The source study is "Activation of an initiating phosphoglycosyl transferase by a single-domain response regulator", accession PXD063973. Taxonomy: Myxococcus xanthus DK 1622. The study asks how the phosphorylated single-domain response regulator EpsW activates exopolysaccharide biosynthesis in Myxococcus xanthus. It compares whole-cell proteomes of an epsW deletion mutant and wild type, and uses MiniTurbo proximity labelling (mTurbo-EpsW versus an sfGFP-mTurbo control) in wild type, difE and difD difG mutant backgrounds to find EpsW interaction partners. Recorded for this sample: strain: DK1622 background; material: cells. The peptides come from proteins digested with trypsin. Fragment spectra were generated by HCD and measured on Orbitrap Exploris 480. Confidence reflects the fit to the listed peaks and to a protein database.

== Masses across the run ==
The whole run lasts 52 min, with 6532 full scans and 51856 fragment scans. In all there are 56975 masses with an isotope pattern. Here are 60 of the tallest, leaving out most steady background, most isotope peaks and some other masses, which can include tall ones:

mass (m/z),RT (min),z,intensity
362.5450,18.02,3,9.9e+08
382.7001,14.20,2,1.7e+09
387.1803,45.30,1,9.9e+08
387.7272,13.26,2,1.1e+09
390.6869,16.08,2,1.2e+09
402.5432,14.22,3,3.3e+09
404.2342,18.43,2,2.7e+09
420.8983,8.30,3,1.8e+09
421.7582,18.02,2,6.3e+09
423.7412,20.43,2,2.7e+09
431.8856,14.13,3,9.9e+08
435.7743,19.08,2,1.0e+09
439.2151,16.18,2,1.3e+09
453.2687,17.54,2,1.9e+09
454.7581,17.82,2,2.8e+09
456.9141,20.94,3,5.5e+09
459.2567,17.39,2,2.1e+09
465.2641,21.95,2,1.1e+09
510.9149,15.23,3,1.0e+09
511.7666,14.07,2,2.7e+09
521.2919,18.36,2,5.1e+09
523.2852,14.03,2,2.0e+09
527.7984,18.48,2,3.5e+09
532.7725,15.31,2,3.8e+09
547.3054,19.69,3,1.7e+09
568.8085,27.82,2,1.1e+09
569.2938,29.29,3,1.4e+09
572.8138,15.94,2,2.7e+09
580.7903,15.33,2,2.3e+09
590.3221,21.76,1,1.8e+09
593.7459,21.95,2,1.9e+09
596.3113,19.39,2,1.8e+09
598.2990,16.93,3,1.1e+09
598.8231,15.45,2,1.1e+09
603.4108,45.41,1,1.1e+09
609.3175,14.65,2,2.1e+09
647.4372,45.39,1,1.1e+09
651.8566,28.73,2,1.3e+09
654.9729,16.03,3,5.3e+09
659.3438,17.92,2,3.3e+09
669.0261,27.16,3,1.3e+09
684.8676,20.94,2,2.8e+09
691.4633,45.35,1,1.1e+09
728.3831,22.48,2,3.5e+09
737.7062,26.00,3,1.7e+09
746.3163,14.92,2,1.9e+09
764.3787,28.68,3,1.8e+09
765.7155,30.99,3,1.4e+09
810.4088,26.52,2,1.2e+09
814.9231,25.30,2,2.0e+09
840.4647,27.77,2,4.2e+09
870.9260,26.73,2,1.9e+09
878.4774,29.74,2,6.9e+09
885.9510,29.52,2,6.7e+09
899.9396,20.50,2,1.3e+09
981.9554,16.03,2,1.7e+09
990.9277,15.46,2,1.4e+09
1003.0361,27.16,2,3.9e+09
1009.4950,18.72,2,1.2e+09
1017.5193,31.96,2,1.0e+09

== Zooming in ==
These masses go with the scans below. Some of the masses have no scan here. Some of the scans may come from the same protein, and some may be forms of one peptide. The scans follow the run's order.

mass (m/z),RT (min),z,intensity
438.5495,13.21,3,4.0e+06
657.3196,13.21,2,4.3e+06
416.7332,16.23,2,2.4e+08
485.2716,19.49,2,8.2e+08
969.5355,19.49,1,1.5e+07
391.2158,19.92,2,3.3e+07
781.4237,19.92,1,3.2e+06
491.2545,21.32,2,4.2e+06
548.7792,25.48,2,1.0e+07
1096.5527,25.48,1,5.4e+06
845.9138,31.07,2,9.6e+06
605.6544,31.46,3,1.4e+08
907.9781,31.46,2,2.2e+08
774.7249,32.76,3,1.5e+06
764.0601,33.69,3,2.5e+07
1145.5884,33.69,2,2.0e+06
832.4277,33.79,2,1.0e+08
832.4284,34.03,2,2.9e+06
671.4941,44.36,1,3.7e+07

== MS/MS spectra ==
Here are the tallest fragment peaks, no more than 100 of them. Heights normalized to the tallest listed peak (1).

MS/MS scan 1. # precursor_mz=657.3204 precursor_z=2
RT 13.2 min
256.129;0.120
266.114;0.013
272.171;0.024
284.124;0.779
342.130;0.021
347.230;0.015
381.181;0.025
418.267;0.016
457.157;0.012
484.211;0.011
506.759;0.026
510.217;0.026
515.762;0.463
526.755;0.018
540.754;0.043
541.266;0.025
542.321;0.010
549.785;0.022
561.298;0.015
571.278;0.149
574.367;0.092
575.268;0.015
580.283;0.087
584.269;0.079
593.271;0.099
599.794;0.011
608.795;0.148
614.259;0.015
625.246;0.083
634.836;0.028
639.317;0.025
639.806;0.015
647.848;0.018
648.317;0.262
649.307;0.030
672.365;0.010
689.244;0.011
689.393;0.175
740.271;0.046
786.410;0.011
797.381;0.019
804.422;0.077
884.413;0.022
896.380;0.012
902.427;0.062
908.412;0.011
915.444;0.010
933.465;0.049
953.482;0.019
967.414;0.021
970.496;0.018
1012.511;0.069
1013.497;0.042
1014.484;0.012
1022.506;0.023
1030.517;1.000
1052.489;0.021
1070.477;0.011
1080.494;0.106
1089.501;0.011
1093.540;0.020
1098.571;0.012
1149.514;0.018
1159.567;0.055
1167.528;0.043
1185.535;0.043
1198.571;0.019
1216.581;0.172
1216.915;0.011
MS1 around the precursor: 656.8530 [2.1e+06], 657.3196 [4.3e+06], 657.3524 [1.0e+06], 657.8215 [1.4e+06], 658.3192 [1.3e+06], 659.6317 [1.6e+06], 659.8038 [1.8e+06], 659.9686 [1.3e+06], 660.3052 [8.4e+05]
Interpretation: PGEPEDDRALSK (almost certain)
Assigned peaks:
* 347.230 = y3
* 418.267 = y4
* 574.367 = y5
* 689.393 = y6
* 804.422 = y7
* 933.465 = y8
* 1030.517 = y9
* 515.762 = y9 2+
* 1159.567 = y10
* 580.283 = y10 2+
* 1216.581 = y11
* 608.795 = y11 2+
* 284.124 = b3
* 381.181 = b4
* 510.217 = b5
* 625.246 = b6
* 740.271 = b7
* 896.380 = b8
* 967.414 = b9
* 484.211 = b9 2+
* 1080.494 = b10
* 540.754 = b10 2+
* 1167.528 = b11
* 584.269 = b11 2+
* 672.365 = y6-NH3
* 786.410 = y7-H2O
* 1012.511 = y9-H2O
* 1013.497 = y9-NH3
* 506.759 = y9-H2O 2+
* 571.278 = y10-H2O 2+
* 1198.571 = y11-H2O
* 599.794 = y11-H2O 2+
* 266.114 = b3-H2O
* 1149.514 = b11-H2O
* 575.268 = b11-H2O 2+
* 256.129 = a3
* 648.317 = parent-H2O 2+
* 342.130 = int(PED)
* 457.157 = int(PEDD)

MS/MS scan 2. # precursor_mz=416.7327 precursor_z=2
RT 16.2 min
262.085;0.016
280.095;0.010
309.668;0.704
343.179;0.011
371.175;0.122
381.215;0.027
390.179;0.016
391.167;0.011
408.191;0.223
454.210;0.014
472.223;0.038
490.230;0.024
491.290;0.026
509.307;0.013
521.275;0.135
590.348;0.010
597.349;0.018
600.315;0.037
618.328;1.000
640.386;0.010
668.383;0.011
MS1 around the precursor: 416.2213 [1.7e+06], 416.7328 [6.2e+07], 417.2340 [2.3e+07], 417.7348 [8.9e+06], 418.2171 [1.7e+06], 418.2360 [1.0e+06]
Interpretation: TLPLC(+57.02)TK (more likely than not)
Assigned peaks:
* 408.191 = y3
* 521.275 = y4
* 618.328 = y5
* 309.668 = y5 2+
* 390.179 = y3-H2O
* 391.167 = y3-NH3
* 600.315 = y5-H2O
* 262.085 = int(C(+57.02)T)
* 371.175 = int(PLC(+57.02))
* 472.223 = int(PLC(+57.02)T)

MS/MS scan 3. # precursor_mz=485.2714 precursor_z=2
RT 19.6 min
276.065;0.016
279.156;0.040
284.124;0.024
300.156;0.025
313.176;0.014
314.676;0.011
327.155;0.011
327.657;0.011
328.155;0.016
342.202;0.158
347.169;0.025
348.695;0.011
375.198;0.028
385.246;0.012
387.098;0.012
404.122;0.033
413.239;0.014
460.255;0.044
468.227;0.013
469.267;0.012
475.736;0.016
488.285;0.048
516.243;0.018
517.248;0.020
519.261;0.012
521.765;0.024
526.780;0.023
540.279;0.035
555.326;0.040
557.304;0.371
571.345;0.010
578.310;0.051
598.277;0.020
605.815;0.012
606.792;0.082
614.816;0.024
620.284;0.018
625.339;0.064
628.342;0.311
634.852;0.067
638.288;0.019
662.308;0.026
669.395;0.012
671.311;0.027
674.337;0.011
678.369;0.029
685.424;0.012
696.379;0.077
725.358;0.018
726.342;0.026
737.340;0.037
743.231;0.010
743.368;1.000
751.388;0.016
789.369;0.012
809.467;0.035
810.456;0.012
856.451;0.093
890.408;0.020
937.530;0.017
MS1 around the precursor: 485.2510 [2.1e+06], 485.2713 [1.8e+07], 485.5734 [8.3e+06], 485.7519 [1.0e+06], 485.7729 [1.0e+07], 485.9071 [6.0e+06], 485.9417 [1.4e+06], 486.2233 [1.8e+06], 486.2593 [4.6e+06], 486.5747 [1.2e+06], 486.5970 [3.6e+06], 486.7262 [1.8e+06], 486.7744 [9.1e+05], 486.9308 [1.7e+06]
Interpretation: LIDAPLGDR (almost certain)
Assigned peaks:
* 347.169 = y3
* 460.255 = y4
* 557.304 = y5
* 279.156 = y5 2+
* 628.342 = y6
* 314.676 = y6 2+
* 743.368 = y7
* 856.451 = y8
* 342.202 = b3
* 413.239 = b4
* 540.279 = y5-NH3
* 725.358 = y7-H2O
* 726.342 = y7-NH3
* 385.246 = a4
* 284.124 = int(DAP)
* 300.156 = int(IDA)
Another precursor seems to contribute: LEC(+57.02)DQLAHLAER, charge 3, m/z 485.57; its peaks: y3 375.198, y4 488.285, y5 625.339, y6 696.379, y7 809.467

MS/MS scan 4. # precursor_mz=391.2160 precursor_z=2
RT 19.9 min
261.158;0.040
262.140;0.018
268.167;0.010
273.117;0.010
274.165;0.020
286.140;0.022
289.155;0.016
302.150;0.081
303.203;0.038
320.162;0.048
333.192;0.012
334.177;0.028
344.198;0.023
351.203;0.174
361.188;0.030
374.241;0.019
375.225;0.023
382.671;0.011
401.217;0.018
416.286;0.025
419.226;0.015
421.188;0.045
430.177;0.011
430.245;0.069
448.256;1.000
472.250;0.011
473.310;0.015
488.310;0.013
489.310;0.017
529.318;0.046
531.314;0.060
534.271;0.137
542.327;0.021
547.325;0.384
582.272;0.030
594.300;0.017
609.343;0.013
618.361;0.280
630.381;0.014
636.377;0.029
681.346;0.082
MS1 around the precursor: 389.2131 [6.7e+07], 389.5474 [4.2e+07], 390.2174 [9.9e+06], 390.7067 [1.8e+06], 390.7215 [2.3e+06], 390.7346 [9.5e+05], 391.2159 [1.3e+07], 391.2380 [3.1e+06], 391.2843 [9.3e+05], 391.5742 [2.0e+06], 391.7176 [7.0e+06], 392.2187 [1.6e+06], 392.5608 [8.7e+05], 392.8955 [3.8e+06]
Interpretation: YAVPFGK (highly likely)
Assigned peaks:
* 351.203 = y3
* 448.256 = y4
* 547.325 = y5
* 274.165 = y5 2+
* 618.361 = y6
* 334.177 = b3
* 333.192 = y3-H2O
* 430.245 = y4-H2O
* 268.167 = int(AVP)
* 302.150 = int(PFG)
* 344.198 = int(VPF)
* 401.217 = int(VPFG)

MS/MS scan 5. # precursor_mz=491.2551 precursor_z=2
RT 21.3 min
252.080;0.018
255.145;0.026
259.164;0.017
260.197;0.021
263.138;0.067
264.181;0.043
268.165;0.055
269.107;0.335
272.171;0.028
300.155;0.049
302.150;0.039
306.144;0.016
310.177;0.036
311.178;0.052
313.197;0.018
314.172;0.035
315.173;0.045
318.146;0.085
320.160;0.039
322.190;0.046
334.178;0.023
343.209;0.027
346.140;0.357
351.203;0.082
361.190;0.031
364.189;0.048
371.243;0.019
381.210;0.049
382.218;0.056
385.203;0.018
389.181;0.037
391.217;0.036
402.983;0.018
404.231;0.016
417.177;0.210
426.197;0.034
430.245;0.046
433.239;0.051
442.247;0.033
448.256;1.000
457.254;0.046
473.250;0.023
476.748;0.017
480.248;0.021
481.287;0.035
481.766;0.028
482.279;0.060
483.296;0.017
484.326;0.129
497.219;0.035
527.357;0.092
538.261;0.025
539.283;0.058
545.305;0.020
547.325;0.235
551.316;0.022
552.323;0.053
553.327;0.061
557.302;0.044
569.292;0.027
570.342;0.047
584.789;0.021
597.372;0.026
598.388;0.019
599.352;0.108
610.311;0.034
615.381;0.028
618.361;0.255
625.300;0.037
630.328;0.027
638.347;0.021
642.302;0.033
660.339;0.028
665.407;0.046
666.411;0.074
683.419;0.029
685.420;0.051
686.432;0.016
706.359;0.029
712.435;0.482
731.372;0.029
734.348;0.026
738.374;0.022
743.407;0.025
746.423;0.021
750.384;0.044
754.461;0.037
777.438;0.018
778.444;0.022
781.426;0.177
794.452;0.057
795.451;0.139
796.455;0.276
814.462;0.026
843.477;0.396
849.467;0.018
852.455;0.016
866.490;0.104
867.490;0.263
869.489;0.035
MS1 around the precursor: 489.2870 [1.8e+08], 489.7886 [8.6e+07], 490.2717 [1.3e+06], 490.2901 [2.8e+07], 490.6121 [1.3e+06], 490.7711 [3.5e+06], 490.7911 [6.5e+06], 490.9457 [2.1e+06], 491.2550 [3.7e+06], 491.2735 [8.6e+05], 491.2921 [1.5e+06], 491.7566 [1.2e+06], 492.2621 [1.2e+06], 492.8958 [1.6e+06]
Against scan 4, the neutral mass is about 200.08 Da heavier. Shared peaks include that scan's y3, y4, y5 and y6.
Interpretation: EAYAVPFGK (almost certain)
Assigned peaks:
* 351.203 = y3
* 448.256 = y4
* 547.325 = y5
* 618.361 = y6
* 781.426 = y7
* 391.217 = y7 2+
* 852.455 = y8
* 334.178 = y3-NH3
* 430.245 = y4-H2O
* 346.140 = b3-H2O
* 417.177 = b4-H2O
* 268.165 = int(AVP)
* 302.150 = int(PFG)
* 306.144 = int(AYA)

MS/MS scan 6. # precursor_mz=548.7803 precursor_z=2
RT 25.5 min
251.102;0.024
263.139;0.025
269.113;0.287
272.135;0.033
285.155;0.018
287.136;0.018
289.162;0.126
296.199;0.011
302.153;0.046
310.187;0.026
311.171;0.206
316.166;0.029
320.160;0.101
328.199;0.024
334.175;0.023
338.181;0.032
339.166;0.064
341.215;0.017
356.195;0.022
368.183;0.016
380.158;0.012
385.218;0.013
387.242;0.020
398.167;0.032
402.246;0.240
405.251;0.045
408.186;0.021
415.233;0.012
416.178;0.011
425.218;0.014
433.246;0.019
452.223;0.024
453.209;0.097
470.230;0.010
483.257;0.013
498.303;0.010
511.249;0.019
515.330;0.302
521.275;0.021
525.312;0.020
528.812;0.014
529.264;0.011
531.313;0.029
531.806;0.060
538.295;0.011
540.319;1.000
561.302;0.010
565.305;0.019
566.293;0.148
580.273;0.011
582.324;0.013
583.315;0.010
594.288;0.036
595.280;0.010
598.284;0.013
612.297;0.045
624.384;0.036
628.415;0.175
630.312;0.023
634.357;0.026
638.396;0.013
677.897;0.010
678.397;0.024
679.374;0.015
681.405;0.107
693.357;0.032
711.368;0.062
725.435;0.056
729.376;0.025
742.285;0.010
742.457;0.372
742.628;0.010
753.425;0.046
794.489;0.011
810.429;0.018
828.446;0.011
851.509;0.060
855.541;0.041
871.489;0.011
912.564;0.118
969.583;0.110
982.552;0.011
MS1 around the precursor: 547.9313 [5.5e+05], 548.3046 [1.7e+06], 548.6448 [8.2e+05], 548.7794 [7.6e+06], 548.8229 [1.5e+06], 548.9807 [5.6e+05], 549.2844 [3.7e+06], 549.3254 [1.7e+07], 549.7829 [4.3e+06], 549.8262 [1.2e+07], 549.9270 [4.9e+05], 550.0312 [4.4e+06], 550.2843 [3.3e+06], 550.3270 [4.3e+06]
Interpretation: EGTQLTVVSY (highly likely)
Assigned peaks:
* 269.113 = y2
* 368.183 = y3
* 416.178 = b4
* 529.264 = b5
* 630.312 = b6
* 729.376 = b7
* 828.446 = b8
* 251.102 = y2-H2O
* 398.167 = b4-H2O
* 511.249 = b5-H2O
* 612.297 = b6-H2O
* 711.368 = b7-H2O
* 810.429 = b8-H2O

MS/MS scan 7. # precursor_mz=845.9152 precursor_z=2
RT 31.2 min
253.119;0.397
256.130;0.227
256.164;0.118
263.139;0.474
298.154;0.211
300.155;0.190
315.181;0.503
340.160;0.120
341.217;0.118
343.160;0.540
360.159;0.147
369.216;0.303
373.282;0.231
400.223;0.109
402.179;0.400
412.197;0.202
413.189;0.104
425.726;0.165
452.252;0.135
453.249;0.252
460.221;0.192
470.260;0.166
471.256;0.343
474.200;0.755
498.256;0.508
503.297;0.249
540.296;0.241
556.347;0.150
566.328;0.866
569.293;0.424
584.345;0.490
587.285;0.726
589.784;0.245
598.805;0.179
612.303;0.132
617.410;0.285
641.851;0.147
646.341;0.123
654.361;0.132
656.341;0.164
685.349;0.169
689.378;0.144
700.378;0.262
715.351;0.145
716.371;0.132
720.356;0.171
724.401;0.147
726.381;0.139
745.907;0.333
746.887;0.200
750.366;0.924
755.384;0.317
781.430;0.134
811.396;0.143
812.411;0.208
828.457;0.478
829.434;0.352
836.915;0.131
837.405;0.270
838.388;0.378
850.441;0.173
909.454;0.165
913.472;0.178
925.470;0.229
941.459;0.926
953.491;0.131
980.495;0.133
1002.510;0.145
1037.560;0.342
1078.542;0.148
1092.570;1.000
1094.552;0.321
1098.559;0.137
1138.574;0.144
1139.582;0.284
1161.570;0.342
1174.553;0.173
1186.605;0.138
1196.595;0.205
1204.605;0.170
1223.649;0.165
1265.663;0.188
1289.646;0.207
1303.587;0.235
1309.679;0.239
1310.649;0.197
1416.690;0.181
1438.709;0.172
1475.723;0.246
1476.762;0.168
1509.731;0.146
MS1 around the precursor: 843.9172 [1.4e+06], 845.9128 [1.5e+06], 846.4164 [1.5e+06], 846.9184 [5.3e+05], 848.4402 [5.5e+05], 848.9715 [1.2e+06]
Interpretation: SQWKPQWPTGLEAY (almost certain)
Assigned peaks:
* 253.119 = y2
* 750.366 = y7
* 1161.570 = y10
* 1289.646 = y11
* 1475.723 = y12
* 402.179 = b3
* 755.384 = b6
* 941.459 = b7
* 1139.582 = b9
* 1196.595 = b10
* 598.805 = b10 2+
* 1309.679 = b11
* 1438.709 = b12
* 1509.731 = b13
* 589.784 = b10-H2O 2+
* 646.341 = b11-H2O 2+
* 913.472 = a7
* 836.915 = parent-H2O 2+
* 837.405 = parent-NH3 2+
* 256.130 = int(PTG)
* 300.155 = int(GLE)
* 369.216 = int(PTGL)
* 412.197 = int(PQW)
* 498.256 = int(PTGLE)
* 540.296 = int(QWKP)
* 569.293 = int(PTGLEA)

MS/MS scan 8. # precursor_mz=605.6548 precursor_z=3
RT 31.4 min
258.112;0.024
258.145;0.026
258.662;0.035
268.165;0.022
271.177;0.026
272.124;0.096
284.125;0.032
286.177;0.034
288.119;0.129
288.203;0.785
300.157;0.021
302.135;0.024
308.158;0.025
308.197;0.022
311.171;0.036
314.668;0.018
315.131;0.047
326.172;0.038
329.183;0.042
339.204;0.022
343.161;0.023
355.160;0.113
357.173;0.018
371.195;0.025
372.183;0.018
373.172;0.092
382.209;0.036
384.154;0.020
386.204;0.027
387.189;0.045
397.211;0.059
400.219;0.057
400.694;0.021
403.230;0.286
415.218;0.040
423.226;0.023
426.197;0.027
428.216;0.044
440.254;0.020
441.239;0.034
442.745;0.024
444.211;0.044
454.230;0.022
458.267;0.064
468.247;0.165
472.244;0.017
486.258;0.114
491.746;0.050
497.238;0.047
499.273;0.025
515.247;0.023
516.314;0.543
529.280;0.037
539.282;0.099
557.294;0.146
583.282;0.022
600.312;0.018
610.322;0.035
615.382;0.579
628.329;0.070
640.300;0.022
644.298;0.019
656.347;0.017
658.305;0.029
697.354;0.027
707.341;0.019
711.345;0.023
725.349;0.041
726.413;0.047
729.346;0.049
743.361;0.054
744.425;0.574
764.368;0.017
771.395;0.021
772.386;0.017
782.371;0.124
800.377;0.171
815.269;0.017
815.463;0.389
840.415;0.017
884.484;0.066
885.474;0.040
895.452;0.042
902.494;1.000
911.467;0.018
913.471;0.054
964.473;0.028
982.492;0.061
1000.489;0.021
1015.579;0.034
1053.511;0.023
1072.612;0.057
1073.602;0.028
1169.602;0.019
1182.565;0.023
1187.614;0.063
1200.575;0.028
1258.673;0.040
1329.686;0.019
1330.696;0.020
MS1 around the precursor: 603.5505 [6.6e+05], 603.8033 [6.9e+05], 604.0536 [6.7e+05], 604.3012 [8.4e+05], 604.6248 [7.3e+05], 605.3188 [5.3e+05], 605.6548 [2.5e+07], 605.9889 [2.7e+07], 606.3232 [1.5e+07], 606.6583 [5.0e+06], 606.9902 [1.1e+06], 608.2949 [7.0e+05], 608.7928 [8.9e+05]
Interpretation: AAETLAADGISAEVIDLR (almost certain)
Assigned peaks:
* 288.203 = y2
* 403.230 = y3
* 516.314 = y4
* 258.662 = y4 2+
* 615.382 = y5
* 308.197 = y5 2+
* 744.425 = y6
* 815.463 = y7
* 902.494 = y8
* 1015.579 = y9
* 1072.612 = y10
* 1187.614 = y11
* 1258.673 = y12
* 1329.686 = y13
* 272.124 = b3
* 373.172 = b4
* 486.258 = b5
* 557.294 = b6
* 628.329 = b7
* 743.361 = b8
* 800.377 = b9
* 913.471 = b10
* 1000.489 = b11
* 1200.575 = b13
* 271.177 = y2-NH3
* 386.204 = y3-NH3
* 726.413 = y6-H2O
* 884.484 = y8-H2O
* 885.474 = y8-NH3
* 442.745 = y8-H2O 2+
* 1169.602 = y11-H2O
* 656.347 = y13-H2O 2+
* 355.160 = b4-H2O
* 468.247 = b5-H2O
* 539.282 = b6-H2O
* 610.322 = b7-H2O
* 725.349 = b8-H2O
* 782.371 = b9-H2O
* 895.452 = b10-H2O
* 982.492 = b11-H2O
* 1053.511 = b12-H2O
* 1182.565 = b13-H2O
* 772.386 = a9
* 258.145 = int(GIS)
* 268.165 = int(TLA-H2O)
* 284.125 = int(AET-H2O)
* 286.177 = int(TLA)
* 288.119 = int(SAE)
* 300.157 = int(AEV)
* 302.135 = int(AET)
* 315.131 = int(AADG)
* 329.183 = int(GISA)
* 371.195 = int(LAAD)
* 387.189 = int(SAEV)
* 415.218 = int(AETL)
* 1330.696 = y13 M+1

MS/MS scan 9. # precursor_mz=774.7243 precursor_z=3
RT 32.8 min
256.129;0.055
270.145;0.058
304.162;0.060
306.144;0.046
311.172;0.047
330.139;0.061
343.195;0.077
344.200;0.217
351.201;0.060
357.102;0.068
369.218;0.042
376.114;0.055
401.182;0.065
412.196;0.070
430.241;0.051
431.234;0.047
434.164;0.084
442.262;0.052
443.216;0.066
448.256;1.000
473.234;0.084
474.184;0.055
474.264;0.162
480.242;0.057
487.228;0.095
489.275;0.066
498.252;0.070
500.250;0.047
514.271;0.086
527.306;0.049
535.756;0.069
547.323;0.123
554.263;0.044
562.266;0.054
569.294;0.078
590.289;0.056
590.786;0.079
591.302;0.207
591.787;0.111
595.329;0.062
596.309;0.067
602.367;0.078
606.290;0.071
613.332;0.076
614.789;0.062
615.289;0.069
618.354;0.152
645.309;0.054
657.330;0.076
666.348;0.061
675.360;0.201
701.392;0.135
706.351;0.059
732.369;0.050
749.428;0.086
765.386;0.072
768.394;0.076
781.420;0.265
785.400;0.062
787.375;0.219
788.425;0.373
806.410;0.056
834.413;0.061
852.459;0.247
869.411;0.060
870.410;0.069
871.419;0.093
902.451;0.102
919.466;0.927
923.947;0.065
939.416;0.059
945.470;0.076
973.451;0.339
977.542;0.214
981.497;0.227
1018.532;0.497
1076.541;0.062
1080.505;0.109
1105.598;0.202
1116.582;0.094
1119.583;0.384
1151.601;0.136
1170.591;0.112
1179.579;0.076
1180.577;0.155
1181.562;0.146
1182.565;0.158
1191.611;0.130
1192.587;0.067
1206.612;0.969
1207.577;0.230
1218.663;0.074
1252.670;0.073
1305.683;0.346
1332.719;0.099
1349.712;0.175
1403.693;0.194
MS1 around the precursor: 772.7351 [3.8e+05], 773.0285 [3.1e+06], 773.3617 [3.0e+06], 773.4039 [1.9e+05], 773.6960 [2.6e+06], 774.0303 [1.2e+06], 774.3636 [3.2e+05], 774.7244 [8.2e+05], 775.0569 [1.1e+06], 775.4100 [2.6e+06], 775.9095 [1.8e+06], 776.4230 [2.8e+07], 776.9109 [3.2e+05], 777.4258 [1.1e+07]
Relative to scan 5, this peptide measures about 1340.66 Da heavier. The peaks in common include scan 5's y3, y4, y5, y6, y7 and y8.
Interpretation: SQW(+31.99)KPQWPTGLEAYAVPFGK (highly likely)
Assigned peaks:
* 351.201 = y3
* 448.256 = y4
* 547.323 = y5
* 618.354 = y6
* 781.420 = y7
* 852.459 = y8
* 981.497 = y9
* 1151.601 = y11
* 1252.670 = y12
* 1349.712 = y13
* 675.360 = y13 2+
* 768.394 = y14 2+
* 434.164 = b3
* 562.266 = b4
* 787.375 = b6
* 973.451 = b7
* 487.228 = b7 2+
* 535.756 = b8 2+
* 614.789 = b10 2+
* 430.241 = y4-H2O
* 431.234 = y4-NH3
* 666.348 = y13-H2O 2+
* 606.290 = b10-NH3 2+
* 256.129 = int(PTG)
* 306.144 = int(AYA)
* 412.196 = int(PQW)
* 498.252 = int(PTGLE)
* 569.294 = int(PTGLEA)
* 615.289 = b10 2+ M+1

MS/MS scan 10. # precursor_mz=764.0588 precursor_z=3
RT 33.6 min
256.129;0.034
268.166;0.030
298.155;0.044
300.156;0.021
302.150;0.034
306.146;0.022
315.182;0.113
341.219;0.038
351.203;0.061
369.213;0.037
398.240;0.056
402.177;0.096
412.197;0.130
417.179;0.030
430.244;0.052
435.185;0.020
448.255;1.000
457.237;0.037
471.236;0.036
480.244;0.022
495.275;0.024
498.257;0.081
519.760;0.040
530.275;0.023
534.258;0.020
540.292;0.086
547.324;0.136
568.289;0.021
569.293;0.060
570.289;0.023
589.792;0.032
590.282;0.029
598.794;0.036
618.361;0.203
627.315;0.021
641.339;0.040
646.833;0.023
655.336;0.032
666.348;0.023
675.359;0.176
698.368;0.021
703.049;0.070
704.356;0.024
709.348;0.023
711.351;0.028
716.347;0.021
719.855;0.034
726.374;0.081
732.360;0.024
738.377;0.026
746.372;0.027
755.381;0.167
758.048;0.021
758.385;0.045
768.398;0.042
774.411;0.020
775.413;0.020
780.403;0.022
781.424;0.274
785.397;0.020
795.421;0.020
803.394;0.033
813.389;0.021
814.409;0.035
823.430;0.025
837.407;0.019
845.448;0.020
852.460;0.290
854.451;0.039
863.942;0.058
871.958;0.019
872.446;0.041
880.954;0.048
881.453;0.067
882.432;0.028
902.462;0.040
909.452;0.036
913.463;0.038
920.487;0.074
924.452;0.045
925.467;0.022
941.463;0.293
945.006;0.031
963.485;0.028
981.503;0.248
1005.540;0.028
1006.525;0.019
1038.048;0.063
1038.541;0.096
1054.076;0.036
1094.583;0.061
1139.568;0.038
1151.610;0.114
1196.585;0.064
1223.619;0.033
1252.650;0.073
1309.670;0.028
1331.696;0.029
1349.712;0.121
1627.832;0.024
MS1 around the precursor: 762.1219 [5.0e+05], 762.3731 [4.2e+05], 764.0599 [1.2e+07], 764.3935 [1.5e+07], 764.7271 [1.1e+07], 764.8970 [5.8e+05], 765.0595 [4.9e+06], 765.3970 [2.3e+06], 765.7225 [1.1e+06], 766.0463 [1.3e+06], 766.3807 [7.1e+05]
Against scan 9, this peptide measures about 32.00 Da lighter. Shared peaks include that scan's y7, y8, y9, y11, y12, y13, y13 2+ and y14 2+. Moved by the same mass, divided by the ion's charge: scan 9's b3 to 402.177, b4 to 530.275, b6 to 755.381, b7 to 941.463, b7 2+ to 471.236.
Interpretation: SQWKPQWPTGLEAYAVPFGK (almost certain)
Assigned peaks:
* 351.203 = y3
* 448.255 = y4
* 547.324 = y5
* 618.361 = y6
* 781.424 = y7
* 852.460 = y8
* 981.503 = y9
* 1094.583 = y10
* 1151.610 = y11
* 1252.650 = y12
* 1349.712 = y13
* 675.359 = y13 2+
* 768.398 = y14 2+
* 880.954 = y16 2+
* 945.006 = y17 2+
* 1038.048 = y18 2+
* 402.177 = b3
* 530.275 = b4
* 755.381 = b6
* 941.463 = b7
* 471.236 = b7 2+
* 519.760 = b8 2+
* 1139.568 = b9
* 570.289 = b9 2+
* 1196.585 = b10
* 598.794 = b10 2+
* 1309.670 = b11
* 655.336 = b11 2+
* 719.855 = b12 2+
* 430.244 = y4-H2O
* 963.485 = y9-H2O
* 1331.696 = y13-H2O
* 666.348 = y13-H2O 2+
* 823.430 = y15-H2O 2+
* 872.446 = y16-NH3 2+
* 589.792 = b10-H2O 2+
* 590.282 = b10-NH3 2+
* 711.351 = b12-NH3 2+
* 746.372 = b13-H2O 2+
* 913.463 = a7
* 758.048 = parent-H2O 3+
* 758.385 = parent-NH3 3+
* 256.129 = int(PTG)
* 268.166 = int(AVP)
* 300.156 = int(GLE)
* 302.150 = int(PFG)
* 306.146 = int(AYA)
* 315.182 = int(WK)
* 369.213 = int(PTGL)
* 412.197 = int(PQW)
* 435.185 = int(EAYA)
* 498.257 = int(PTGLE)
* 540.292 = int(QWKP)
* 569.293 = int(PTGLEA)
* 881.453 = y16 2+ M+1
* 1038.541 = y18 2+ M+1

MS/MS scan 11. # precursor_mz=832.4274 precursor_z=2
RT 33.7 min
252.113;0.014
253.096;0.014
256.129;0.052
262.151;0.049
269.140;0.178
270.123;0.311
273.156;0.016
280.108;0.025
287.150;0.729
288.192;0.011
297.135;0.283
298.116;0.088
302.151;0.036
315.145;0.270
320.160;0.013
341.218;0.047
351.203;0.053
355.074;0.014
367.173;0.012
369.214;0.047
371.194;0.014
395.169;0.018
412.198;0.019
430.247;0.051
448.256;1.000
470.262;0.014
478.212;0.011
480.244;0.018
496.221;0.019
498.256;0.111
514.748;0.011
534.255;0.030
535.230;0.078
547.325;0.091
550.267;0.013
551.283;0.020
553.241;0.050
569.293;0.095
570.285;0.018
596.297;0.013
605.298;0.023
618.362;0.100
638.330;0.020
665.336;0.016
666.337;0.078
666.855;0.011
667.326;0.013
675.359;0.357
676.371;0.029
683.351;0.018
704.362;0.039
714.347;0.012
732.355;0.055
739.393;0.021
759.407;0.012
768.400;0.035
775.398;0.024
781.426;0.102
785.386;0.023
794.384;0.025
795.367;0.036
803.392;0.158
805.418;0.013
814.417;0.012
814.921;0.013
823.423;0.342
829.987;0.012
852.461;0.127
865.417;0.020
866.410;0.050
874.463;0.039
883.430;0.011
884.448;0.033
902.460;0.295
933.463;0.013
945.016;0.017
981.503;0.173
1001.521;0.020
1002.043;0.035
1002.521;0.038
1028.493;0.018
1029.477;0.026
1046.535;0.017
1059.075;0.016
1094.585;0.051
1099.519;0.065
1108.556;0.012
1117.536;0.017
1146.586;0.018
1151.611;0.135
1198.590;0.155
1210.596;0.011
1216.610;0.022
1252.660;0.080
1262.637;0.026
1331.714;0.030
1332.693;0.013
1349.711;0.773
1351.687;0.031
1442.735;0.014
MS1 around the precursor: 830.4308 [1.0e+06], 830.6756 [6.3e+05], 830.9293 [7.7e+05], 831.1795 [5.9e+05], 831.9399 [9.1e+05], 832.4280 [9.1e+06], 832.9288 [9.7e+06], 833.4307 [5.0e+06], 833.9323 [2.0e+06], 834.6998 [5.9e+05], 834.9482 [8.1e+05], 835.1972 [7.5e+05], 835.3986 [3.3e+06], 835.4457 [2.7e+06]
Against scan 10, this peptide measures about 626.31 Da lighter. Recurring here: scan 10's y8, y9, y10, y11, y12, y13, y13 2+ and y14 2+. Shifted by that mass: scan 10's b7 to 315.145 (b2 here), b11 to 683.351 (b6 here).
Interpretation: QWPTGLEAYAVPFGK (almost certain)
Assigned peaks:
* 351.203 = y3
* 448.256 = y4
* 547.325 = y5
* 618.362 = y6
* 781.426 = y7
* 852.461 = y8
* 981.503 = y9
* 1094.585 = y10
* 1151.611 = y11
* 1252.660 = y12
* 1349.711 = y13
* 675.359 = y13 2+
* 768.400 = y14 2+
* 315.145 = b2
* 412.198 = b3
* 683.351 = b6
* 883.430 = b8
* 1117.536 = b10
* 1216.610 = b11
* 430.247 = y4-H2O
* 1332.693 = y13-NH3
* 297.135 = b2-H2O
* 298.116 = b2-NH3
* 395.169 = b3-NH3
* 496.221 = b4-NH3
* 553.241 = b5-NH3
* 665.336 = b6-H2O
* 794.384 = b7-H2O
* 795.367 = b7-NH3
* 865.417 = b8-H2O
* 866.410 = b8-NH3
* 1028.493 = b9-H2O
* 1029.477 = b9-NH3
* 1099.519 = b10-H2O
* 1198.590 = b11-H2O
* 287.150 = a2
* 823.423 = parent-H2O 2+
* 256.129 = int(PTG)
* 302.151 = int(PFG)
* 369.214 = int(PTGL)
* 371.194 = int(GLEA)
* 498.256 = int(PTGLE)
* 569.293 = int(PTGLEA)

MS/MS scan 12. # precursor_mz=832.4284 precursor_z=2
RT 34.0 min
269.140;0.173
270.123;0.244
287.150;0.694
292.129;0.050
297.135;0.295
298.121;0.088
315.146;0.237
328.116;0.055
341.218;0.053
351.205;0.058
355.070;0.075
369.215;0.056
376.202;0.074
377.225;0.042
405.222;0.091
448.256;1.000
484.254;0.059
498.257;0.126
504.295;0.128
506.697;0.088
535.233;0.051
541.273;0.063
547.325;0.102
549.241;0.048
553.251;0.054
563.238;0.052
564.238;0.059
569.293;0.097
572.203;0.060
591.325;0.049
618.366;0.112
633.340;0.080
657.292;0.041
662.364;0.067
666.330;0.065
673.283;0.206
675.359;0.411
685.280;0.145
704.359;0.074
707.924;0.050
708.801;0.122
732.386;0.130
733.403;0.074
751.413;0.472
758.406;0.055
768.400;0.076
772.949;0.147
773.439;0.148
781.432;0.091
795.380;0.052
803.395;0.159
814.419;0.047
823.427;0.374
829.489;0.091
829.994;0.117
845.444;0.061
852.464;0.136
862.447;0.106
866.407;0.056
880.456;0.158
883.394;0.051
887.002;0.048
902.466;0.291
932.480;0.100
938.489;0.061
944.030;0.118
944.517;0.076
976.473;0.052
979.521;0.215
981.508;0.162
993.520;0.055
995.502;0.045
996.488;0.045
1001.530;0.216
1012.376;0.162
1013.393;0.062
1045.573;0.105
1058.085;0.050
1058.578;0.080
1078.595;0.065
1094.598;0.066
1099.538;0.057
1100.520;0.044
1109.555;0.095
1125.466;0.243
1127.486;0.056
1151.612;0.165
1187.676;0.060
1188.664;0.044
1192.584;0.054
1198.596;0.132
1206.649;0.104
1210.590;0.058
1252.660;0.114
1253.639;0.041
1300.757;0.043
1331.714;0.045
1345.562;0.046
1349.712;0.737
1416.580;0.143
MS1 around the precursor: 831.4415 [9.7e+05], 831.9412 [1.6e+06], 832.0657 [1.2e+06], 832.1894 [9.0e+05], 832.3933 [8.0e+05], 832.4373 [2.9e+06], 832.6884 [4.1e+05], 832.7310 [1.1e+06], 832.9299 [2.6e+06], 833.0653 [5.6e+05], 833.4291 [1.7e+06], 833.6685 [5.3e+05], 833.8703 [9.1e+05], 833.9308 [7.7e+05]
Same precursor as scan 11 and at about the same time. Shared peaks include that scan's y8, y9, y10, y11, y12, y13, y13 2+ and y14 2+.
Interpretation: QWPTGLEAYAVPFGK (almost certain)
Assigned peaks:
* 351.205 = y3
* 448.256 = y4
* 547.325 = y5
* 618.366 = y6
* 781.432 = y7
* 852.464 = y8
* 981.508 = y9
* 1094.598 = y10
* 1151.612 = y11
* 1252.660 = y12
* 1349.712 = y13
* 675.359 = y13 2+
* 768.400 = y14 2+
* 315.146 = b2
* 1331.714 = y13-H2O
* 297.135 = b2-H2O
* 298.121 = b2-NH3
* 666.330 = b6-NH3
* 866.407 = b8-NH3
* 1198.596 = b11-H2O
* 287.150 = a2
* 823.427 = parent-H2O 2+
* 369.215 = int(PTGL)
* 498.257 = int(PTGLE)
* 569.293 = int(PTGLEA)

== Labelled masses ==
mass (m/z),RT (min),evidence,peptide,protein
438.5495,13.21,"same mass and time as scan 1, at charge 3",PGEPEDDRALSK,"2-oxoisovalerate dehydrogenase complex, E1 component, beta subunit (Q1D3P0)"
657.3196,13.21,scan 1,PGEPEDDRALSK,"2-oxoisovalerate dehydrogenase complex, E1 component, beta subunit (Q1D3P0)"
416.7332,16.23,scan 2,TLPLC(+57.02)TK (uncertain),"2-oxoisovalerate dehydrogenase complex, E1 component, beta subunit (Q1D3P0), if the peptide is right"
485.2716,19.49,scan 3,LIDAPLGDR,"2-oxoisovalerate dehydrogenase complex, E1 component, beta subunit (Q1D3P0)"
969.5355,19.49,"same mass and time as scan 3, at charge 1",LIDAPLGDR,"2-oxoisovalerate dehydrogenase complex, E1 component, beta subunit (Q1D3P0)"
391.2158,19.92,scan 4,YAVPFGK,"2-oxoisovalerate dehydrogenase complex, E1 component, beta subunit (Q1D3P0)"
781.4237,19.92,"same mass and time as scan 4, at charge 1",YAVPFGK,"2-oxoisovalerate dehydrogenase complex, E1 component, beta subunit (Q1D3P0)"
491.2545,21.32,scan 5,EAYAVPFGK,"2-oxoisovalerate dehydrogenase complex, E1 component, beta subunit (Q1D3P0)"
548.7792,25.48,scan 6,EGTQLTVVSY,"2-oxoisovalerate dehydrogenase complex, E1 component, beta subunit (Q1D3P0)"
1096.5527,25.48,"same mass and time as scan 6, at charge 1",EGTQLTVVSY,"2-oxoisovalerate dehydrogenase complex, E1 component, beta subunit (Q1D3P0)"
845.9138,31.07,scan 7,SQWKPQWPTGLEAY,"2-oxoisovalerate dehydrogenase complex, E1 component, beta subunit (Q1D3P0)"
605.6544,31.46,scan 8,AAETLAADGISAEVIDLR,"2-oxoisovalerate dehydrogenase complex, E1 component, beta subunit (Q1D3P0)"
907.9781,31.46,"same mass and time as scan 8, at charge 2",AAETLAADGISAEVIDLR,"2-oxoisovalerate dehydrogenase complex, E1 component, beta subunit (Q1D3P0)"
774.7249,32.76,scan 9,SQW(+31.99)KPQWPTGLEAYAVPFGK,"2-oxoisovalerate dehydrogenase complex, E1 component, beta subunit (Q1D3P0)"
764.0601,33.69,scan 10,SQWKPQWPTGLEAYAVPFGK,"2-oxoisovalerate dehydrogenase complex, E1 component, beta subunit (Q1D3P0)"
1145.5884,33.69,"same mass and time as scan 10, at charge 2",SQWKPQWPTGLEAYAVPFGK,"2-oxoisovalerate dehydrogenase complex, E1 component, beta subunit (Q1D3P0)"
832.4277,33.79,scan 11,QWPTGLEAYAVPFGK,"2-oxoisovalerate dehydrogenase complex, E1 component, beta subunit (Q1D3P0)"
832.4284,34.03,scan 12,QWPTGLEAYAVPFGK,"2-oxoisovalerate dehydrogenase complex, E1 component, beta subunit (Q1D3P0)"
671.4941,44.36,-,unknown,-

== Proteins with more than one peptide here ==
- Scans 1, 3, 4, 5, 6, 7, 8, 9, 10, 11 and 12: 9 peptides of 2-oxoisovalerate dehydrogenase complex, E1 component, beta subunit (MXAN_4565, Q1D3P0). These scans cover residues 178-218, 224-233 and 243-260 of its 352 residues. Scan 2 may belong here too.